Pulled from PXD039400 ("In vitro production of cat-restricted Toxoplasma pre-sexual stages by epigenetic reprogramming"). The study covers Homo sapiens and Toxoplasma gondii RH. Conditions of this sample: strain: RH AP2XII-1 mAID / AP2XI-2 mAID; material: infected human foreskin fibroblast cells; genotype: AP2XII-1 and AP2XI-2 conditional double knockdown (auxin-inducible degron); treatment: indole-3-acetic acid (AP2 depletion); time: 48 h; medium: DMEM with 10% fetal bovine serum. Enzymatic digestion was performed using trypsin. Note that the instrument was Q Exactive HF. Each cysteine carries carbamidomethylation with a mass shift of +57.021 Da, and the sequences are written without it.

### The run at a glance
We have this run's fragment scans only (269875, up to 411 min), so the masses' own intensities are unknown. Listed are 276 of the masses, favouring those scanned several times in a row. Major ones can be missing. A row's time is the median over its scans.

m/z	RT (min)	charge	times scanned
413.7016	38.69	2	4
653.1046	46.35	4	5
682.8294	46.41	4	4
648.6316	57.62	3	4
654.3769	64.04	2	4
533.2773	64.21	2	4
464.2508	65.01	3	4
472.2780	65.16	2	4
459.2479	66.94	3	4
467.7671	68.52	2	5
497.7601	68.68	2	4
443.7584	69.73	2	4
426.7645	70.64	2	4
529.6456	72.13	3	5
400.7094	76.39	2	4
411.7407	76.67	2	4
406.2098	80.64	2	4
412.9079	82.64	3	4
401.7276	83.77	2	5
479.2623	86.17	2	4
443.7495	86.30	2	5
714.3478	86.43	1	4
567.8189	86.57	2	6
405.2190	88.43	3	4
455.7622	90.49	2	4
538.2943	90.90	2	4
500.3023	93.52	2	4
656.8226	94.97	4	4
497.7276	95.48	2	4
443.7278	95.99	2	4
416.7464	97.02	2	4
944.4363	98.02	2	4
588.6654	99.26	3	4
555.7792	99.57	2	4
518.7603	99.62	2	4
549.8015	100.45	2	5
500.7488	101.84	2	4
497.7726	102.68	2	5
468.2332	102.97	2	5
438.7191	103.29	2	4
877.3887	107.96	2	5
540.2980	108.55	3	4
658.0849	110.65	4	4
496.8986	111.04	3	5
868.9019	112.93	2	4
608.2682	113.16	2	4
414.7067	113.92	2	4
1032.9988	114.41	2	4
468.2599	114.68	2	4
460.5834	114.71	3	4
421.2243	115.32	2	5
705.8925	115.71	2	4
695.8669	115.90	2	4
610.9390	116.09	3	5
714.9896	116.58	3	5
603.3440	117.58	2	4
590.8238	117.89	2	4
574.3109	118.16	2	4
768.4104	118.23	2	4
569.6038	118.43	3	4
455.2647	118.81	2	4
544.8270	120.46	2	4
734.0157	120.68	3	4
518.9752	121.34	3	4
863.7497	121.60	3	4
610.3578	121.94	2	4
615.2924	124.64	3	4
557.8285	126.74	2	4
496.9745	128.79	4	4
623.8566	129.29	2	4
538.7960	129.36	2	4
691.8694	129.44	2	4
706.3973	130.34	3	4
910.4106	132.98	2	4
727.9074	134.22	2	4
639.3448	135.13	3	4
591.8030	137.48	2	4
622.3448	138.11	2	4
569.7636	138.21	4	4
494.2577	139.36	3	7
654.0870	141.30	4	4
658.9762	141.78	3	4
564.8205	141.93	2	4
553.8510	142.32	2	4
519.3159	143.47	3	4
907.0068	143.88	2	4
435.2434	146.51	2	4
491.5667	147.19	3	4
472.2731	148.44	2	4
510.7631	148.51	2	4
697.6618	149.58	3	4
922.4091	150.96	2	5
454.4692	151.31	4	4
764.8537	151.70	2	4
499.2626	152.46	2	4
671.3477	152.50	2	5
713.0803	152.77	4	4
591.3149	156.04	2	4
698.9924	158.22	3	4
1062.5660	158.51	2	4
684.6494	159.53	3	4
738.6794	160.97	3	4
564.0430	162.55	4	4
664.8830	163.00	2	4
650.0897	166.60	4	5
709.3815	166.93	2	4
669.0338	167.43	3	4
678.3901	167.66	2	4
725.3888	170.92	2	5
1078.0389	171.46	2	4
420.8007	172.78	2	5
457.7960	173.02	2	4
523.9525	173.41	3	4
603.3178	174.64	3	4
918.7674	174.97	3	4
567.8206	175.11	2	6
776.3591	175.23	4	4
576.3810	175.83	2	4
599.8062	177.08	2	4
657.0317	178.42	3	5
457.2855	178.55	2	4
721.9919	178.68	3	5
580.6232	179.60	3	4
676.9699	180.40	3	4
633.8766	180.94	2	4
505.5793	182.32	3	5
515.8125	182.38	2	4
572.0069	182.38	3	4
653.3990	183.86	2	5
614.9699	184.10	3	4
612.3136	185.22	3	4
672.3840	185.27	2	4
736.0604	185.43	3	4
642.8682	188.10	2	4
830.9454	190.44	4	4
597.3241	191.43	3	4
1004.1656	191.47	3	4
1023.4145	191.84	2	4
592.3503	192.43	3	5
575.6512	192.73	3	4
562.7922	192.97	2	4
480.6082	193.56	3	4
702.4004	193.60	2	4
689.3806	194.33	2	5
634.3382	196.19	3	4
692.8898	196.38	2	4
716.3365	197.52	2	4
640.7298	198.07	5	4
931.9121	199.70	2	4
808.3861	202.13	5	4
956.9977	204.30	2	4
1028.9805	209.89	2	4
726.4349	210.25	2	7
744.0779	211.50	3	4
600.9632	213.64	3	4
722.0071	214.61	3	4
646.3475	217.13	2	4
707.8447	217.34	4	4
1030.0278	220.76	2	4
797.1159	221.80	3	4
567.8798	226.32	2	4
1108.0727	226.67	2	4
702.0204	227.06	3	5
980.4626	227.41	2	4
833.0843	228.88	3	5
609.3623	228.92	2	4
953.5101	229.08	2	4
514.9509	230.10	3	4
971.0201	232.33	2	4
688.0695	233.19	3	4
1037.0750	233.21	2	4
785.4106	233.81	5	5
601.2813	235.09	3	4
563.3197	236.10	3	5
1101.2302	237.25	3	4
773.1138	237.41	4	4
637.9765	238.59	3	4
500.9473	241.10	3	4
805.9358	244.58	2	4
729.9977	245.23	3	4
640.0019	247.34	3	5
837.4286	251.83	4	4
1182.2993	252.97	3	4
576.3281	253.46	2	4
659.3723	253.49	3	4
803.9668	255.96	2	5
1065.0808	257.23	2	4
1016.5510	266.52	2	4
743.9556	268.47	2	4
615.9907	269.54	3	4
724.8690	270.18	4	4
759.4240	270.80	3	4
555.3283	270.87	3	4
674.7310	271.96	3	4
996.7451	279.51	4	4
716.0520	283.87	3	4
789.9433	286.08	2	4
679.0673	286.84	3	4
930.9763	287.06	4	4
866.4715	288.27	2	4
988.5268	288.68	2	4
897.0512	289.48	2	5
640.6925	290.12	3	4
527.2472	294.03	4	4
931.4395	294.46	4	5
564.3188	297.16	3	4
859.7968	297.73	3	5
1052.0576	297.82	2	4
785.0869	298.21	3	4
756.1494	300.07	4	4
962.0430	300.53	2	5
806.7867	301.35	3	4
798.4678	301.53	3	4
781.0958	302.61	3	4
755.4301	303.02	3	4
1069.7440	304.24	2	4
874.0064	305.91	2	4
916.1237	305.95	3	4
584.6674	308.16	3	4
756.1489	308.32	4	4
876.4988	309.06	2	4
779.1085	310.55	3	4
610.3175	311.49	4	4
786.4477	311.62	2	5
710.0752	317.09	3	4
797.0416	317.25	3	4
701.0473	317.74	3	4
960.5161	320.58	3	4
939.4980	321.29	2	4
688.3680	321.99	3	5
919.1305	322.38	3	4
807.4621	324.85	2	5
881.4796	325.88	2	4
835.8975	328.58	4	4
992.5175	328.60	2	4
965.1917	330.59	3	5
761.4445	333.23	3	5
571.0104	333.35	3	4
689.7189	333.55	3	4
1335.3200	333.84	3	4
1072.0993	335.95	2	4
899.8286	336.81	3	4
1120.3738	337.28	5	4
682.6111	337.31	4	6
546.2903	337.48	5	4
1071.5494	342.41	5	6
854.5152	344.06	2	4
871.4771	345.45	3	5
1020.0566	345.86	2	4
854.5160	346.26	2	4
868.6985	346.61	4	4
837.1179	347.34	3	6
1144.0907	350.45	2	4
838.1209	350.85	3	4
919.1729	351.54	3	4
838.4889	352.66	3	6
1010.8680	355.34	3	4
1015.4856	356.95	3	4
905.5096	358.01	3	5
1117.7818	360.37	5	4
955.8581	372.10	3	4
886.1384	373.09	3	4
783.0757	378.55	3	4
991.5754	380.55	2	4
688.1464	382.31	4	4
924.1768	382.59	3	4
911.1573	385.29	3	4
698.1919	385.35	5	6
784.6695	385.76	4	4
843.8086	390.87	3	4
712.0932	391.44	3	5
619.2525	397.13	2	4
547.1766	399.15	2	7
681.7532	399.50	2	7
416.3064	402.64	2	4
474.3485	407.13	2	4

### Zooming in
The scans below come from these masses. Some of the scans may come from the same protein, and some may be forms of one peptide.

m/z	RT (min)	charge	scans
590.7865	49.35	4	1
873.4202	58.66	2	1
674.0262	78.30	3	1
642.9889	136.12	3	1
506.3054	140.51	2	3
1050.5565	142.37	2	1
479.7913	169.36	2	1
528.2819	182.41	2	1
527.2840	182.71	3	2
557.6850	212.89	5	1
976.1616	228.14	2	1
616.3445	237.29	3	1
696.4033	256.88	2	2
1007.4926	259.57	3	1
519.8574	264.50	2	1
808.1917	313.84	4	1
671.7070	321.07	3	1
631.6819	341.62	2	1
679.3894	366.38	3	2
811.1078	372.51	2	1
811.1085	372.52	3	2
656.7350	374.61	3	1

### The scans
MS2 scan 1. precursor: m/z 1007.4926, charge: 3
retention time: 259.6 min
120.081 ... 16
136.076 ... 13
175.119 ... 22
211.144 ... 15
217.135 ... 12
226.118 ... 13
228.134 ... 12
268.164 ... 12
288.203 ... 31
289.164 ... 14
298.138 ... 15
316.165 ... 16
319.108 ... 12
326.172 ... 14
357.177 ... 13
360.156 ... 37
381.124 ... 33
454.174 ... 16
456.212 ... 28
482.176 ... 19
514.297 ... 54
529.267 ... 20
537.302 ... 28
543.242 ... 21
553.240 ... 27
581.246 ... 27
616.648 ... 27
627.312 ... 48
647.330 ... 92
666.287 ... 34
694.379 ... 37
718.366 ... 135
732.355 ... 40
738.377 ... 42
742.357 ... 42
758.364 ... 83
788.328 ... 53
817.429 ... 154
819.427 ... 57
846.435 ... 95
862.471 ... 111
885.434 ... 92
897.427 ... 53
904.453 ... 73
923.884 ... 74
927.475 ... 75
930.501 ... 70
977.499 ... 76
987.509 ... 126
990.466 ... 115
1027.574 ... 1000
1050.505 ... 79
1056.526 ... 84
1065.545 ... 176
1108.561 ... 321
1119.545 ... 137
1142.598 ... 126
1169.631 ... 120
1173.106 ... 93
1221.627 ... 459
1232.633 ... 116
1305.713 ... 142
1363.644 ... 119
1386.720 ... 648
Assignment: DASSLSTETDADPTLEPFDPLVACALQR as its M+1 isotope (0.90)
Identified fragments:
120.081	immonium F
175.119	y(1)
326.172	internal DPL
360.156	internal PFD
456.212	b(5)-H2O
543.242	b(6)-H2O
647.330	y(5)
718.366	y(6)
817.429	y(7)
1027.574	y(9)
1142.598	y(10)
1386.720	y(12)

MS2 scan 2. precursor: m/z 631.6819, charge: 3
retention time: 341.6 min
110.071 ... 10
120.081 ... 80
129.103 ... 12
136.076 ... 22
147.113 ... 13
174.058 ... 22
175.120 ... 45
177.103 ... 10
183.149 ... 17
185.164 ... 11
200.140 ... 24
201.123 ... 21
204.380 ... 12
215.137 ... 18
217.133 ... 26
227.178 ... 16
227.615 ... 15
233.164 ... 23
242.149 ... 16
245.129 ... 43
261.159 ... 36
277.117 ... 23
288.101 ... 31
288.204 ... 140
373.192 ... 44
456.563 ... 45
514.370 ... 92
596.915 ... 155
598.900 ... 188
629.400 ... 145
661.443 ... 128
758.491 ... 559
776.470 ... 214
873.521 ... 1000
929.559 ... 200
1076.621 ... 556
Assignment: IFEAAQGVGFPFLLDLR (0.90)
Identified fragments:
120.081	immonium F
175.120	y(1)
217.133	internal FP-CO
227.178	internal LL
233.164	a(2)
245.129	internal FP
261.159	b(2)
277.117	internal FE
288.204	y(2)
629.400	y(5)
776.470	y(6)
873.521	y(7)

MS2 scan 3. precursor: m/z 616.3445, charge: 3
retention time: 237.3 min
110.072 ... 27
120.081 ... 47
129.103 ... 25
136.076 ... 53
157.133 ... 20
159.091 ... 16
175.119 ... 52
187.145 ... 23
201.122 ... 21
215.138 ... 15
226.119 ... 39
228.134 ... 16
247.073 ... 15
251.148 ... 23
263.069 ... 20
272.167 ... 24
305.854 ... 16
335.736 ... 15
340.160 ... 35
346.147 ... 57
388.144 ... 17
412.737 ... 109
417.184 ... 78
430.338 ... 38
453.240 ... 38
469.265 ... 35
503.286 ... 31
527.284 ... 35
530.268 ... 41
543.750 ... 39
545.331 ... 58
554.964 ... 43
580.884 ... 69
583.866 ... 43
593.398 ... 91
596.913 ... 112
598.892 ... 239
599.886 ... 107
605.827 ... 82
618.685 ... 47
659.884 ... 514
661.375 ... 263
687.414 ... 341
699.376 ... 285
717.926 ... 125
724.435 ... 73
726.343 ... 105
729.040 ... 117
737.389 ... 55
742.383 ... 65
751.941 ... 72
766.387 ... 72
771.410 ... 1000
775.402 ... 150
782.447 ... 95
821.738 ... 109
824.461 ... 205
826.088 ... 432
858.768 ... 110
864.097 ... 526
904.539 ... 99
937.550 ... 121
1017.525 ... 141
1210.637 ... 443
Assignment: ALPQNISADLHAAISAVR (0.90)
Identified fragments:
110.072	immonium H
157.133	a(2)
175.119	y(1)
340.160	internal PQN
412.737	y(8)(2+)
453.240	internal LPQN
545.331	y(5)
554.964	y(16)(3+)
605.827	y(12)(2+)
687.414	y(7)
699.376	b(14)-H2O(2+)
824.461	y(8)
937.550	y(9)
1210.637	y(12)

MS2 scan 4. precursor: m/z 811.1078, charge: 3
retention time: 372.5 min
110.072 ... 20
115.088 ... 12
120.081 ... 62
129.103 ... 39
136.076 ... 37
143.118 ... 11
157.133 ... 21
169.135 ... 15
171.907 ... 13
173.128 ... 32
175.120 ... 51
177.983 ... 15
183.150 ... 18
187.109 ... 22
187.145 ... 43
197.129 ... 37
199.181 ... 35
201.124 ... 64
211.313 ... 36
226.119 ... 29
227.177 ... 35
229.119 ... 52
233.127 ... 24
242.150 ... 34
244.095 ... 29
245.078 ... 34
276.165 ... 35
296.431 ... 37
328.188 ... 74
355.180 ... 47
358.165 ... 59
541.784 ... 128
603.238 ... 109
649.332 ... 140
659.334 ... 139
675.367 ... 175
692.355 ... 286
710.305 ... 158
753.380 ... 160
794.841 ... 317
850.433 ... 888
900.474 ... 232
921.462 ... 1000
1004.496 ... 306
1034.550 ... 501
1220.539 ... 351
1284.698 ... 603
Assignment: YPPVSDLQLSALLLASAISSETR (0.90)
Identified fragments:
136.076	immonium Y
169.135	internal PV-CO
173.128	internal LS-CO
175.120	y(1)
187.109	internal VS
197.129	internal PV
199.181	internal LL-CO
201.124	internal LS
227.177	internal LL
229.119	internal DL
233.127	a(2)
242.150	internal LQ
276.165	y(2)
692.355	y(6)
850.433	y(8)
921.462	y(9)
1034.550	y(10)
1284.698	b(12)

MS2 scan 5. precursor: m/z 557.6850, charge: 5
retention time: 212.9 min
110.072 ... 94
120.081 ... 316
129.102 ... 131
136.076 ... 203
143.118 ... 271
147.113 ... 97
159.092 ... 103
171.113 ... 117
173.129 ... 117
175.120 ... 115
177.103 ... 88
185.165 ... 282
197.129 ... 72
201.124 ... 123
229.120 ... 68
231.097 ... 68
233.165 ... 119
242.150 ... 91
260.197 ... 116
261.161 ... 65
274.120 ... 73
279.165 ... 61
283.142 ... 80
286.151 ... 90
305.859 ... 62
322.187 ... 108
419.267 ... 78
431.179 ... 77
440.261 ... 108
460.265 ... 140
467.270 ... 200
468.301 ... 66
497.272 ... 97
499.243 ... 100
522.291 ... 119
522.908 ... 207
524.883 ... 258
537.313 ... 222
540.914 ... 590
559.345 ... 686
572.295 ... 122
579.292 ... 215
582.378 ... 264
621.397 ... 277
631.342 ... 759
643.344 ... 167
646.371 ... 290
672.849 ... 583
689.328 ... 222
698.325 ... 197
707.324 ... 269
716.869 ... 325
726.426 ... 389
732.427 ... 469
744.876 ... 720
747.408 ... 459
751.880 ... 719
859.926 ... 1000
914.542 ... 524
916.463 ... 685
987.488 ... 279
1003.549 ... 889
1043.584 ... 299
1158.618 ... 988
Assignment: no peptide assigned

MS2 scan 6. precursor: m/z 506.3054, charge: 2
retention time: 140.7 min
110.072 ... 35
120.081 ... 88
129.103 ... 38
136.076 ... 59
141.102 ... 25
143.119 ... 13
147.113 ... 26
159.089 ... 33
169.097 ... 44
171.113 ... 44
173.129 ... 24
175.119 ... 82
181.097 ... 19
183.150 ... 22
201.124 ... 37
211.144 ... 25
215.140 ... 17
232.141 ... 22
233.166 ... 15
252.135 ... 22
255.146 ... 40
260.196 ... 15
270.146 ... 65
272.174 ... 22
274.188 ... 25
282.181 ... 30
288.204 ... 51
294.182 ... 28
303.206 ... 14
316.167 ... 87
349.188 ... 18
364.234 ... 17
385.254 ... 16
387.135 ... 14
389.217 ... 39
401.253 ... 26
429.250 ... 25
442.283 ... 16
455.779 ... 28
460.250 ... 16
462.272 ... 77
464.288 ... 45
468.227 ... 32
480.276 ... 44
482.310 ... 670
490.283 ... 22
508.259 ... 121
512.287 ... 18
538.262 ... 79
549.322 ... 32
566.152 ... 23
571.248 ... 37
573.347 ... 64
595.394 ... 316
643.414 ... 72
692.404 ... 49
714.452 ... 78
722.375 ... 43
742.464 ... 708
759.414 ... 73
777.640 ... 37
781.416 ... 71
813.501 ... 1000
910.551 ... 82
Assignment: TPAFLPLPR (0.99)
Identified fragments:
120.081	immonium F
141.102	internal PA-CO
169.097	internal PA
171.113	a(2)
175.119	y(1)
181.097	b(2)-H2O
183.150	internal LP-CO
211.144	internal LP
252.135	b(3)-H2O
255.146	y(2)-NH3
270.146	b(3)
272.174	y(2)
316.167	internal PAF
385.254	y(3)
429.250	internal PAFL
455.779	y(8)(2+)
482.310	y(4)
512.287	b(5)-H2O
595.394	y(5)
742.464	y(6)
813.501	y(7)
910.551	y(8)

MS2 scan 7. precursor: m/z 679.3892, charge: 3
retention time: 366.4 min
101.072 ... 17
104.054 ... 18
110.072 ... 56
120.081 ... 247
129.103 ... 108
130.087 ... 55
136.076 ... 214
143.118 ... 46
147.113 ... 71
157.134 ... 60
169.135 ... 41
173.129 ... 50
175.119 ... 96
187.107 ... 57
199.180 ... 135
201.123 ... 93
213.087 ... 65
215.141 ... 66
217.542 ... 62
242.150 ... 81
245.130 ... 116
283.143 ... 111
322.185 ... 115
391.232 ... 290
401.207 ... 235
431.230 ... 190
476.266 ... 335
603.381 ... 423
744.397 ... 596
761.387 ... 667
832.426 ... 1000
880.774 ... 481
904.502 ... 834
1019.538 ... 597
Assignment: GKDVPFVYLIETAVIFPK (0.90)
Identified fragments:
120.081	immonium F
130.087	y(1)-NH3
136.076	immonium Y
147.113	y(1)
283.143	b(3)-H2O
391.232	y(3)
603.381	y(5)
904.502	y(8)
1019.538	b(9)

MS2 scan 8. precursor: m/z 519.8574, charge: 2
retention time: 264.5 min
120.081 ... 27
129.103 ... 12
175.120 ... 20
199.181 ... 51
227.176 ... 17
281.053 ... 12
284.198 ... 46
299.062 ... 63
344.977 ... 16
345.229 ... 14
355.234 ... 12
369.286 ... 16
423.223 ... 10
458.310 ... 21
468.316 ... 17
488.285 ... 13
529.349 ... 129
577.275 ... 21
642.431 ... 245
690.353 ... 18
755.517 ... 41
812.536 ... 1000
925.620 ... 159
Assignment: LLGLLALGLR (0.99)
Identified fragments:
175.120	y(1)
199.181	a(2)
227.176	b(2)
284.198	b(3)
345.229	y(3)
355.234	internal GLLA
458.310	y(4)
529.349	y(5)
642.431	y(6)
755.517	y(7)
812.536	y(8)
925.620	y(9)

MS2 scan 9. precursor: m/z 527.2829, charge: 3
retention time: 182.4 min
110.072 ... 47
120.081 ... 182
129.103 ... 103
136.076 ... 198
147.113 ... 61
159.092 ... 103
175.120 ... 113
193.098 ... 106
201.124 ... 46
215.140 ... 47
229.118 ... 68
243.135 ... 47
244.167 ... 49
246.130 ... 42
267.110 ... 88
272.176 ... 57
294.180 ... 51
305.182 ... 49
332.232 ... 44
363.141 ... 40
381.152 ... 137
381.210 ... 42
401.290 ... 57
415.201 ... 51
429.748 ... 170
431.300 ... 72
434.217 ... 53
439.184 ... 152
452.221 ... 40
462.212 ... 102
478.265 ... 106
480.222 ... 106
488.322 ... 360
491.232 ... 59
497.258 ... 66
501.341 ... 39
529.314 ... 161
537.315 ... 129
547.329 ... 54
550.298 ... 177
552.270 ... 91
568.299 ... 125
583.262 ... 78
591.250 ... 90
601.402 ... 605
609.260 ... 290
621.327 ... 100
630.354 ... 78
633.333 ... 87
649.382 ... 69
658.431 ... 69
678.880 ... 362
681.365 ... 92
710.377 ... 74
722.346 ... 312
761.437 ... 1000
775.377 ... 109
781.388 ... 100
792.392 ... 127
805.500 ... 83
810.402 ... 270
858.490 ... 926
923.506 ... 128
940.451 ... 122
Assignment: EHNVELPCLSLLR (0.99)
Identified fragments:
110.072	immonium H
175.120	y(1)
201.124	internal LS
215.140	internal EL-CO
229.118	internal VE
243.135	internal EL
267.110	b(2)
363.141	b(3)-H2O
381.152	b(3)
401.290	y(3)
429.748	y(7)(2+)
462.212	b(4)-H2O
480.222	b(4)
488.322	y(4)
591.250	b(5)-H2O
601.402	y(5)
609.260	b(5)
722.346	b(6)
761.437	y(6)
858.490	y(7)

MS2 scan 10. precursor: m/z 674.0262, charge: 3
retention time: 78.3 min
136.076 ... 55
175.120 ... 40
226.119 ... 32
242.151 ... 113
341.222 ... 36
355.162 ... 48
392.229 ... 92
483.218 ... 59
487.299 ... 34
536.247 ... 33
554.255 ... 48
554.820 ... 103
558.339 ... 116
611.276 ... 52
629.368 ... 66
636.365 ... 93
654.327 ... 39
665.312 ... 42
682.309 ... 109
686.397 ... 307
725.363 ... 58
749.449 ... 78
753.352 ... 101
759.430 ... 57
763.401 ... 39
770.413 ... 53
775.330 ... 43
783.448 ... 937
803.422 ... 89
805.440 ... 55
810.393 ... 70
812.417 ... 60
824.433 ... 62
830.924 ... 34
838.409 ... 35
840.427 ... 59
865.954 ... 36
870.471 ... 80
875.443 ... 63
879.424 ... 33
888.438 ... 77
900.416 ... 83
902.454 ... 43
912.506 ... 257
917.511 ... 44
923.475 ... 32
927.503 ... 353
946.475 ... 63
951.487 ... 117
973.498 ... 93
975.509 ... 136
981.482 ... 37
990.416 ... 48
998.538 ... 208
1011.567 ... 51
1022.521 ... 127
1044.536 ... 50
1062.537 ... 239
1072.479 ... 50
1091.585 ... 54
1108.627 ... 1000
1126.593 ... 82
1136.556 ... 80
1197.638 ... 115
Assignment: unknown

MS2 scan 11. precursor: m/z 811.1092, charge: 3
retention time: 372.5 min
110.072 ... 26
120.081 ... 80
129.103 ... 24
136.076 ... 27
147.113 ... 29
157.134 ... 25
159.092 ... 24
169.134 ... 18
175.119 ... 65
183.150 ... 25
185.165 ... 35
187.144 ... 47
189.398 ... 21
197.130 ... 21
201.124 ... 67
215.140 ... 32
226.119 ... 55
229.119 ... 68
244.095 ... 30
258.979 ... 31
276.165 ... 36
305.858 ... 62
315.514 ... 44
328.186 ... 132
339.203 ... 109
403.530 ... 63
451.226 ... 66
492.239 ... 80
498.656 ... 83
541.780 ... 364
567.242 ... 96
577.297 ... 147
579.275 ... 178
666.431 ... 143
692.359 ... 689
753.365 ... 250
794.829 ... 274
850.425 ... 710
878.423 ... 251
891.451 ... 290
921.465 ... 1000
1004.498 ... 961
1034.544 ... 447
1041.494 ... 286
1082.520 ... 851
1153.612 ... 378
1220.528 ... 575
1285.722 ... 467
The same precursor as scan 4 and at about the same time. The peaks in common include that scan's y(1), y(2), y(6), y(8), y(9) and y(10).
Assignment: YPPVSDLQLSALLLASAISSETR (0.90)
Identified fragments:
136.076	immonium Y
175.119	y(1)
276.165	y(2)
492.239	y(4)
579.275	y(5)
692.359	y(6)
850.425	y(8)
921.465	y(9)
1034.544	y(10)

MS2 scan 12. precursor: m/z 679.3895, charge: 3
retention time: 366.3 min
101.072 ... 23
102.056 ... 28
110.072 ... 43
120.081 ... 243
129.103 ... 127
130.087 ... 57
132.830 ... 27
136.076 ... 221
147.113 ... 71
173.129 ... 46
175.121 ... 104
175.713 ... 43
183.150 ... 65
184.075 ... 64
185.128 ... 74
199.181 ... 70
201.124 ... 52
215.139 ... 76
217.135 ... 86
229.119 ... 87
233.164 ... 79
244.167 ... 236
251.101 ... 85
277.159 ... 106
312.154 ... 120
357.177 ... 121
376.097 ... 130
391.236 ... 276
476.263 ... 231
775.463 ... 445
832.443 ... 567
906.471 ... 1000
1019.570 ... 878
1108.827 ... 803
Assignment: GKDVPFVYLIETAVIFPK (0.90)
Identified fragments:
102.056	immonium E
120.081	immonium F
129.103	y(1)-H2O
130.087	y(1)-NH3
136.076	immonium Y
147.113	y(1)
244.167	y(2)
312.154	internal DVP
391.236	y(3)
775.463	y(7)
906.471	b(8)
1019.570	b(9)

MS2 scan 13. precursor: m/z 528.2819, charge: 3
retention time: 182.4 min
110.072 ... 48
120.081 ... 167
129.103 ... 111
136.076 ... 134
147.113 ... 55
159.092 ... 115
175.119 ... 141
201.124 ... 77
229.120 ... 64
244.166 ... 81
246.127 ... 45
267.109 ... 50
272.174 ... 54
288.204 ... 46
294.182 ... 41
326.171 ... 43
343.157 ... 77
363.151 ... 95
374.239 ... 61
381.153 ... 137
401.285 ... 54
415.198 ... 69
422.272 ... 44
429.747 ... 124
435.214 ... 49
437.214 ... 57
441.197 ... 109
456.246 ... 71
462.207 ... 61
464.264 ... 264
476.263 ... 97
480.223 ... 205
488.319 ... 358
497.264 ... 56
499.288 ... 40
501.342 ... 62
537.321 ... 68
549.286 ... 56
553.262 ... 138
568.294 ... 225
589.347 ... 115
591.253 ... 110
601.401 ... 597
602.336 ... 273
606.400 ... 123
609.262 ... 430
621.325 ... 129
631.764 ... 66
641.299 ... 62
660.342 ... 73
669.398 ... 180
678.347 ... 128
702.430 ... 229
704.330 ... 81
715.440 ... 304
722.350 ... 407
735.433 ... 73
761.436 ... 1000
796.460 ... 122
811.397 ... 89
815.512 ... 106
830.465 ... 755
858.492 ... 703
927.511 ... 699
Assignment: EHNVELPCLSLLR as its M+3 isotope (0.99)
Identified fragments:
110.072	immonium H
175.119	y(1)
201.124	internal LS
229.120	internal VE
267.109	b(2)
288.204	y(2)
381.153	b(3)
401.285	y(3)
429.747	y(7)(2+)
456.246	internal NVEL
462.207	b(4)-H2O
480.223	b(4)
488.319	y(4)
591.253	b(5)-H2O
601.401	y(5)
609.262	b(5)
704.330	b(6)-H2O
722.350	b(6)
761.436	y(6)
858.492	y(7)

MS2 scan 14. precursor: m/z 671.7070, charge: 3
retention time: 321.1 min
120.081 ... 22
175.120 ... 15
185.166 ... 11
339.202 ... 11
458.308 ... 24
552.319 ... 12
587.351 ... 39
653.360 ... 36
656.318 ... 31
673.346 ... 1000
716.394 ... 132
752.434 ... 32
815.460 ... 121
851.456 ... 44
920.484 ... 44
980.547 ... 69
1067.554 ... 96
Assignment: TSLLLHDASFLVEEVALR (0.90)
Identified fragments:
120.081	immonium F
175.120	y(1)
458.308	y(4)
587.351	y(5)
716.394	y(6)
815.460	y(7)
851.456	b(8)
920.484	b(9)-H2O
1067.554	b(10)-H2O

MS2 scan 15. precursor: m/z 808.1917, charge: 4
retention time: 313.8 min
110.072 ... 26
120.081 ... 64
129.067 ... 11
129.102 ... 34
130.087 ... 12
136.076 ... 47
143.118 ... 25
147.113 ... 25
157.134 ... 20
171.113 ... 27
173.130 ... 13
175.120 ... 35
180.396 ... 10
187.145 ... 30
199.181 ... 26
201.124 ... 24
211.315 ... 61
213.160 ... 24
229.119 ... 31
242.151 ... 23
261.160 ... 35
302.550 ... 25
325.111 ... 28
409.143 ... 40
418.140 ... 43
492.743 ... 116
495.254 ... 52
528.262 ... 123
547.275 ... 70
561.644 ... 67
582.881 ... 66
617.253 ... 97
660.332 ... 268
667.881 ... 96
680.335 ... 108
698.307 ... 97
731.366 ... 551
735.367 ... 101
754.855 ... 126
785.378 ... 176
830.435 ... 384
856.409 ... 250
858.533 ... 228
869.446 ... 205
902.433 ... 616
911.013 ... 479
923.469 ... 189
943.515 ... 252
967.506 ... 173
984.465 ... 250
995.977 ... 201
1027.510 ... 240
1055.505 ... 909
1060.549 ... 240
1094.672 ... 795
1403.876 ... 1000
Assignment: ERVEGVDAAGAVAALCQEPLVHVSLLSGIIR (0.90)
Identified fragments:
110.072	immonium H
129.067	internal AG
143.118	internal AV-CO
171.113	internal AV
173.130	internal SL-CO
175.120	y(1)
201.124	internal SL
213.160	internal LV
229.119	internal VE
242.151	internal AVA
418.140	internal CQE
492.743	b(10)(2+)
528.262	b(11)(2+)
785.378	b(7)
856.409	b(8)
858.533	y(8)
911.013	y(16)(2+)
984.465	b(10)
1055.505	b(11)
1094.672	y(10)
1403.876	y(13)

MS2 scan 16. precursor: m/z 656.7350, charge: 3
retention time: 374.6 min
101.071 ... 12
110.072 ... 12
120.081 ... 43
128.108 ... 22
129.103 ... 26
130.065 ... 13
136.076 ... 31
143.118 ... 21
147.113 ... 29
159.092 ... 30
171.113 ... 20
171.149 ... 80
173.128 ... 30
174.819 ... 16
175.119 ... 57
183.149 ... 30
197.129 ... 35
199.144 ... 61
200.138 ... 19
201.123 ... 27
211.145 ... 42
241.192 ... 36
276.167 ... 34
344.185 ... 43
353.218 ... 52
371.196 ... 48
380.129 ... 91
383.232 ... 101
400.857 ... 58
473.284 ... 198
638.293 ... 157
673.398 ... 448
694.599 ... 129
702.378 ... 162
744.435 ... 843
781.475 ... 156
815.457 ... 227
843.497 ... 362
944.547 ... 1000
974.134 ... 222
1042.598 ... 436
Assignment: VVTASLLNLLTVASLGLQR (0.90)
Identified fragments:
101.071	immonium Q
143.118	internal VA-CO
171.113	internal VA
171.149	a(2)
173.128	internal VT-CO
175.119	y(1)
199.144	b(2)
201.123	internal VT
353.218	b(4)-H2O
473.284	y(4)
673.398	y(6)
744.435	y(7)
843.497	y(8)
944.547	y(9)

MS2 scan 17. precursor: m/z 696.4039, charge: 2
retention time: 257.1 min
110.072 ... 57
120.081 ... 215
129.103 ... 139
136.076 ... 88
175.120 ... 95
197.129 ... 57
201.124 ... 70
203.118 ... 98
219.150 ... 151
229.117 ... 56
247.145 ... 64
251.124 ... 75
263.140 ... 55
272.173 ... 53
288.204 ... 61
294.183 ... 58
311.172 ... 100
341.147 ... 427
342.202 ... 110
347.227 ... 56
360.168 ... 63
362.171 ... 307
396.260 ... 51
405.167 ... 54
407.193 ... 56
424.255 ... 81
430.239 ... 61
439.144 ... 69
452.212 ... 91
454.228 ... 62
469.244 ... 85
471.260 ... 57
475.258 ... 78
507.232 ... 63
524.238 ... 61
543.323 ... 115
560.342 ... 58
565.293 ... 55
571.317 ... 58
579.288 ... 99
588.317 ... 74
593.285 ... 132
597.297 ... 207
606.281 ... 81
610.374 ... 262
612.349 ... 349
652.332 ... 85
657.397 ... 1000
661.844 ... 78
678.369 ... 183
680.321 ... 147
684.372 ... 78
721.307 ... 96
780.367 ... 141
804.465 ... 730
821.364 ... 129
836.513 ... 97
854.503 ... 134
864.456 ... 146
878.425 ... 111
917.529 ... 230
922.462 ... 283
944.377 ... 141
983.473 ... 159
Assignment: FVDLLFPGGVLSK (0.99)
Identified fragments:
120.081	immonium F
129.103	y(1)-H2O
219.150	a(2)
247.145	b(2)
311.172	internal PGGV
342.202	internal DLL
347.227	y(3)
362.171	b(3)
424.255	internal PGGVL
475.258	b(4)
543.323	y(6)-NH3
560.342	y(6)
657.397	y(7)
804.465	y(8)

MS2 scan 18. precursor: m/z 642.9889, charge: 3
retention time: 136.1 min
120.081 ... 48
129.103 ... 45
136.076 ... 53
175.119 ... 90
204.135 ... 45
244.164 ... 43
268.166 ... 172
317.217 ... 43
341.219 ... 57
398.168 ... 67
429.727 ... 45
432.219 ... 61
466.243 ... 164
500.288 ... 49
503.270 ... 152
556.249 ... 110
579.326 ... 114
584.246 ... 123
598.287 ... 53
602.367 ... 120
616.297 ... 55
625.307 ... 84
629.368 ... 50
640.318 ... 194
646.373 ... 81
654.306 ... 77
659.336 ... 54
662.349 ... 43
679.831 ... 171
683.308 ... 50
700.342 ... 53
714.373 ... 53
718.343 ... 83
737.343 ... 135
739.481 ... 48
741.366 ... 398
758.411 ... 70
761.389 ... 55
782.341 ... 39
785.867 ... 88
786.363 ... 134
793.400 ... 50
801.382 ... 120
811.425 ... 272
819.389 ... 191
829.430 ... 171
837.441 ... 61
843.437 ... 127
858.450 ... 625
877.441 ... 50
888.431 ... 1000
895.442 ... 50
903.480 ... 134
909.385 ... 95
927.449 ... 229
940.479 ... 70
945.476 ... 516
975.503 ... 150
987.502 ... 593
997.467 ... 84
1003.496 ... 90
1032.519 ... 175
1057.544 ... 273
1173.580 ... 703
Assignment: ATLAPDGGAWVFTHAGEAR (0.99)
Identified fragments:
120.081	immonium F
175.119	y(1)
268.166	b(3)-H2O
398.168	internal PDGGA
432.219	y(4)
584.246	internal PDGGAW
640.318	y(6)
679.831	y(13)(2+)
737.343	y(14)(2+)
741.366	y(7)
785.867	y(15)(2+)
786.363	y(15)(2+) isotope
888.431	y(8)
987.502	y(9)
1173.580	y(10)
Apparently also in the isolation window: GSHLAITSQEDSVVWLGK (3+), giving y(2) 204.135, y(3) 317.217, b(5) 466.243, b(6) 579.326, y(5) 602.367

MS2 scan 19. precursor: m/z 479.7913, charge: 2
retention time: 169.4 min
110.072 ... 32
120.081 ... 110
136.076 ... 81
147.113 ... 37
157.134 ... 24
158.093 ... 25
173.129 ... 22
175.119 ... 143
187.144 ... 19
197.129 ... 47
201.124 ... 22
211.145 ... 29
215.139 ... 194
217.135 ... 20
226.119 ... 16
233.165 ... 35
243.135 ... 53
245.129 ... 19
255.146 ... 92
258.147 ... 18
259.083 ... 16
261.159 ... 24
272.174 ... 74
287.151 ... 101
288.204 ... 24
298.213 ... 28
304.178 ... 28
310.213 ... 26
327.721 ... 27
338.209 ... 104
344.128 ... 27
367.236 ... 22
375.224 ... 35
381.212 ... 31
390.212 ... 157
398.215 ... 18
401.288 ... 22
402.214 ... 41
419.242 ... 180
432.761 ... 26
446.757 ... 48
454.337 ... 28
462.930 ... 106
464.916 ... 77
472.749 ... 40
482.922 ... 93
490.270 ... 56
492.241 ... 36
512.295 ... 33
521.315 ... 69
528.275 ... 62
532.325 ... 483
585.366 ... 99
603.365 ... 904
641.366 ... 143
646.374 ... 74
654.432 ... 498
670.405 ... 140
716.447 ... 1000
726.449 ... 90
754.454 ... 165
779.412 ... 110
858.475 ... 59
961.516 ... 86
Assignment: EILALFPR (0.99)
Identified fragments:
120.081	immonium F
158.093	y(1)-NH3
175.119	y(1)
215.139	a(2)
217.135	internal FP-CO
233.165	internal LF-CO
243.135	b(2)
245.129	internal FP
255.146	y(2)-NH3
261.159	internal LF
272.174	y(2)
298.213	internal ILA
338.209	b(3)-H2O
402.214	y(3)-NH3
419.242	y(3)
532.325	y(4)
603.365	y(5)
716.447	y(6)

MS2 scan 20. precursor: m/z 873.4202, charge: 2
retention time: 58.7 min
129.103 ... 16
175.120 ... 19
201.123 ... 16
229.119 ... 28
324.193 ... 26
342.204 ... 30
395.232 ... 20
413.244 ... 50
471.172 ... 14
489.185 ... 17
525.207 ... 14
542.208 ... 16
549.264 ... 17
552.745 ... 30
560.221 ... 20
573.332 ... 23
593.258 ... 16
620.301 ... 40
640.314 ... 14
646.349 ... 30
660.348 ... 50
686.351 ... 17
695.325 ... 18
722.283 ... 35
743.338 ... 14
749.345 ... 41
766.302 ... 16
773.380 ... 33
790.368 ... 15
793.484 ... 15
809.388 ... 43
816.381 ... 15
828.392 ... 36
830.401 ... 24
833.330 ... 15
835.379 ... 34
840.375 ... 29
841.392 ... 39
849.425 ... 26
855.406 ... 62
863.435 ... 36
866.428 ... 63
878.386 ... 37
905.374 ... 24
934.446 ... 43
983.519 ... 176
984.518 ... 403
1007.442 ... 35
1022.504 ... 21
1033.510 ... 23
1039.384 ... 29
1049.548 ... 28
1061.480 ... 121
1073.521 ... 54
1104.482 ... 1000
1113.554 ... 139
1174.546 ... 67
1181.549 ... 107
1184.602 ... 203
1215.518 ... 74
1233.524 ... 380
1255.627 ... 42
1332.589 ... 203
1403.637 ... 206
Assignment: EVIAVEPEEEAGTESR as its M+1 isotope (0.99)
Identified fragments:
175.120	y(1)
201.123	a(2)
229.119	b(2)
324.193	b(3)-H2O
342.204	b(3)
395.232	b(4)-H2O
413.244	b(4)
549.264	y(5)
552.745	y(10)(2+)
620.301	y(6)
749.345	y(7)
878.386	y(8)
1104.482	y(10)
1215.518	y(11)-H2O
1233.524	y(11)
1332.589	y(12)
1403.637	y(13)

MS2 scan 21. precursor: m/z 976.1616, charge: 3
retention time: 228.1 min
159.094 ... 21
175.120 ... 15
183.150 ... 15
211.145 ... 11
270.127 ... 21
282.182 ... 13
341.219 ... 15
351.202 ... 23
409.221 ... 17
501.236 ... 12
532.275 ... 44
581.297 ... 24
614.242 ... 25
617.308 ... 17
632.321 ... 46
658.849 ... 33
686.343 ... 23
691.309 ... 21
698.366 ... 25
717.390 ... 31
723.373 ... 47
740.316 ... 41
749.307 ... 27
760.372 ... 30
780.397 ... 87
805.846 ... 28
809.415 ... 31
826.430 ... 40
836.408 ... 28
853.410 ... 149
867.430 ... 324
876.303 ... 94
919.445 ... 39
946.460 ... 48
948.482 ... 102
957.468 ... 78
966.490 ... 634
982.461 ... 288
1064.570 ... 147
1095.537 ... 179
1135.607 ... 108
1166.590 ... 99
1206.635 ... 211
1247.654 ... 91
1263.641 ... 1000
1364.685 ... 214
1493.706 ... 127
Assignment: VSEGHETLLPLASVETPALDSGGSAVFSR (0.90)
Identified fragments:
175.120	y(1)
183.150	internal LP-CO
211.145	internal LP
282.182	internal PLA
409.221	y(3)
532.275	b(10)(2+)
632.321	y(13)(2+)
658.849	b(13)-H2O(2+)
717.390	b(14)(2+)
723.373	y(7)
740.316	b(7)
780.397	y(8)
853.410	b(8)
867.430	y(9)
948.482	b(9)-H2O
966.490	b(9)
982.461	y(10)
1095.537	y(11)
1135.607	y(23)-H2O(2+)
1166.590	y(12)
1247.654	b(12)
1263.641	y(13)
1364.685	y(14)
1493.706	y(15)

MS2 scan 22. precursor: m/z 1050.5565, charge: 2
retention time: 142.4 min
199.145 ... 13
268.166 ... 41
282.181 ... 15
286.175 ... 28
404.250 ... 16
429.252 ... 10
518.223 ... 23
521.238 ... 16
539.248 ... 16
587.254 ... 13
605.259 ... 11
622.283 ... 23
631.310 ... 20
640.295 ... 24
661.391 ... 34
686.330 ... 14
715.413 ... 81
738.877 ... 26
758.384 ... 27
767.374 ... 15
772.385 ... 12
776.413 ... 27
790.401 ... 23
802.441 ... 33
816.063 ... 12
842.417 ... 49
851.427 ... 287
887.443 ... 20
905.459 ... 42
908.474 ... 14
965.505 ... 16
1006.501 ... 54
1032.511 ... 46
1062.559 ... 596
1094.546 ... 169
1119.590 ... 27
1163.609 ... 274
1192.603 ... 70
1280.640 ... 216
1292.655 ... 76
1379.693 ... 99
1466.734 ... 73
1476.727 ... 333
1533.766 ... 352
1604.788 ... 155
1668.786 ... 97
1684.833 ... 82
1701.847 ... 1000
Assignment: VVSLPAGPSETPYSPVSSLGR (0.99)
Identified fragments:
199.145	b(2)
268.166	b(3)-H2O
282.181	internal LPA
286.175	b(3)
539.248	internal PAGPSE
631.310	internal PYSPVS
715.413	y(7)
738.877	y(14)(2+)
758.384	y(15)-H2O(2+)
767.374	y(15)(2+)
802.441	y(8)
842.417	y(17)-H2O(2+)
851.427	y(17)(2+)
965.505	y(9)
1062.559	y(10)
1163.609	y(11)
1280.640	b(13)-H2O
1292.655	y(12)
1379.693	y(13)
1476.727	y(14)
1533.766	y(15)
1604.788	y(16)
1684.833	y(17)-NH3
1701.847	y(17)

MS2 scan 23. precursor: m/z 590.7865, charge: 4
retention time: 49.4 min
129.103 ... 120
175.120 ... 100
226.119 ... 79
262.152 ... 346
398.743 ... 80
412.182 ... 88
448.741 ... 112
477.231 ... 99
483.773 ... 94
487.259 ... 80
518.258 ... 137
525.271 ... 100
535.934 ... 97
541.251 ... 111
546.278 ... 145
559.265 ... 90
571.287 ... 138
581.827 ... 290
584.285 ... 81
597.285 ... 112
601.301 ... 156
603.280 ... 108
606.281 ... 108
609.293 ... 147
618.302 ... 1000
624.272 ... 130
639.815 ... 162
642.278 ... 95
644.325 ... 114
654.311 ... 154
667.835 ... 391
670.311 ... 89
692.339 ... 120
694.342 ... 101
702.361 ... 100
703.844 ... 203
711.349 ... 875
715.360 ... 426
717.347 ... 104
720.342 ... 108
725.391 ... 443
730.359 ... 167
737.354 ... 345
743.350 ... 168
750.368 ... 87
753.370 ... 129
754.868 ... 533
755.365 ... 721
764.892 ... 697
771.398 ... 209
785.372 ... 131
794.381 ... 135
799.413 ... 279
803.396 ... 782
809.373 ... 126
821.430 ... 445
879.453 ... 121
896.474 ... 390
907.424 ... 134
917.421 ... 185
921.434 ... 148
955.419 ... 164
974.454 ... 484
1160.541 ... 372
Assignment: LPGAGEETPSSVGPQGHRPEDSR (0.99)
Identified fragments:
175.120	y(1)
226.119	internal PQ
262.152	y(2)
412.182	internal PGAGE
477.231	y(8)(2+)
525.271	b(6)
535.934	y(15)(3+)
541.251	y(9)(2+)
603.280	y(5)
609.293	y(11)-H2O(2+)
618.302	y(11)(2+)
654.311	b(7)
667.835	y(12)(2+)
702.361	y(13)-H2O(2+)
711.349	y(13)(2+)
717.347	y(21)(3+)
737.354	b(8)-H2O
754.868	y(14)(2+)
755.365	b(8)
794.381	y(15)-H2O(2+)
803.396	y(15)(2+)
879.453	b(18)(2+)
921.434	b(10)-H2O
974.454	y(18)-NH3(2+)
1160.541	y(10)-H2O

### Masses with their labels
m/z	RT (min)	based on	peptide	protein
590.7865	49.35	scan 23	LPGAGEETPSSVGPQGHRPEDSR	Nucleoporin FG repeat region protein (A0A7J6JYX0)
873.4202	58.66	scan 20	EVIAVEPEEEAGTESR as its M+1 isotope	Nucleoporin FG repeat region protein (A0A7J6JYX0)
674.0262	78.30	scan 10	not assigned	-
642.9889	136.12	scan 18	ATLAPDGGAWVFTHAGEAR	Nucleoporin FG repeat region protein (A0A7J6JYX0)
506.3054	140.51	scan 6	TPAFLPLPR	Nucleoporin FG repeat region protein (A0A7J6JYX0)
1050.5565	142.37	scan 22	VVSLPAGPSETPYSPVSSLGR	Nucleoporin FG repeat region protein (A0A7J6JYX0)
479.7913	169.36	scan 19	EILALFPR	Nucleoporin FG repeat region protein (A0A7J6JYX0)
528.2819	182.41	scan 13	EHNVELPCLSLLR as its M+3 isotope	Nucleoporin FG repeat region protein (A0A7J6JYX0)
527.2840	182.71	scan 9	EHNVELPCLSLLR	Nucleoporin FG repeat region protein (A0A7J6JYX0)
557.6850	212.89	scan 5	not assigned	-
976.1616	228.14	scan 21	VSEGHETLLPLASVETPALDSGGSAVFSR	Nucleoporin FG repeat region protein (A0A7J6JYX0)
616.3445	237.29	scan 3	ALPQNISADLHAAISAVR	Nucleoporin FG repeat region protein (A0A7J6JYX0)
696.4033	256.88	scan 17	FVDLLFPGGVLSK	Nucleoporin FG repeat region protein (A0A7J6JYX0)
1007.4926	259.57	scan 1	DASSLSTETDADPTLEPFDPLVACALQR as its M+1 isotope	Nucleoporin FG repeat region protein (A0A7J6JYX0)
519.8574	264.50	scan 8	LLGLLALGLR	Nucleoporin FG repeat region protein (A0A7J6JYX0)
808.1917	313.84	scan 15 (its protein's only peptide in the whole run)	ERVEGVDAAGAVAALCQEPLVHVSLLSGIIR	Transport protein particle (Trapp) component, bet3 protein (B6KP95) (rests on one peptide)
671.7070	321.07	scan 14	TSLLLHDASFLVEEVALR	Nucleoporin FG repeat region protein (A0A7J6JYX0)
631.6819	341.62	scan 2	IFEAAQGVGFPFLLDLR	Nucleoporin FG repeat region protein (A0A7J6JYX0)
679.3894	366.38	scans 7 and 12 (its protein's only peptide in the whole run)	GKDVPFVYLIETAVIFPK	UPF0428 protein CXorf56 homolog (B9PYS9) (rests on one peptide)
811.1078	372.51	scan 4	YPPVSDLQLSALLLASAISSETR	Nucleoporin FG repeat region protein (A0A7J6JYX0)
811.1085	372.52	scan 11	YPPVSDLQLSALLLASAISSETR	Nucleoporin FG repeat region protein (A0A7J6JYX0)
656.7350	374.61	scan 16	VVTASLLNLLTVASLGLQR	Nucleoporin FG repeat region protein (A0A7J6JYX0)

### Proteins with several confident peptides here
- Scans 1, 2, 3, 4, 6, 8, 9, 11, 13, 14, 16, 17, 18, 19, 20, 21, 22 and 23: 16 peptides of Nucleoporin FG repeat region protein (TGRH88_052580, A0A7J6JYX0, Toxoplasma gondii). These scans cover residues 640-657, 1612-1624, 1706-1713, 2144-2159, 2251-2273, 2323-2341, 2558-2578, 2836-2854, 2939-2951, 3180-3208, 4166-4188, 4453-4480, 4626-4643, 4783-4791, 4836-4845 and 5608-5624 of its 5639 residues.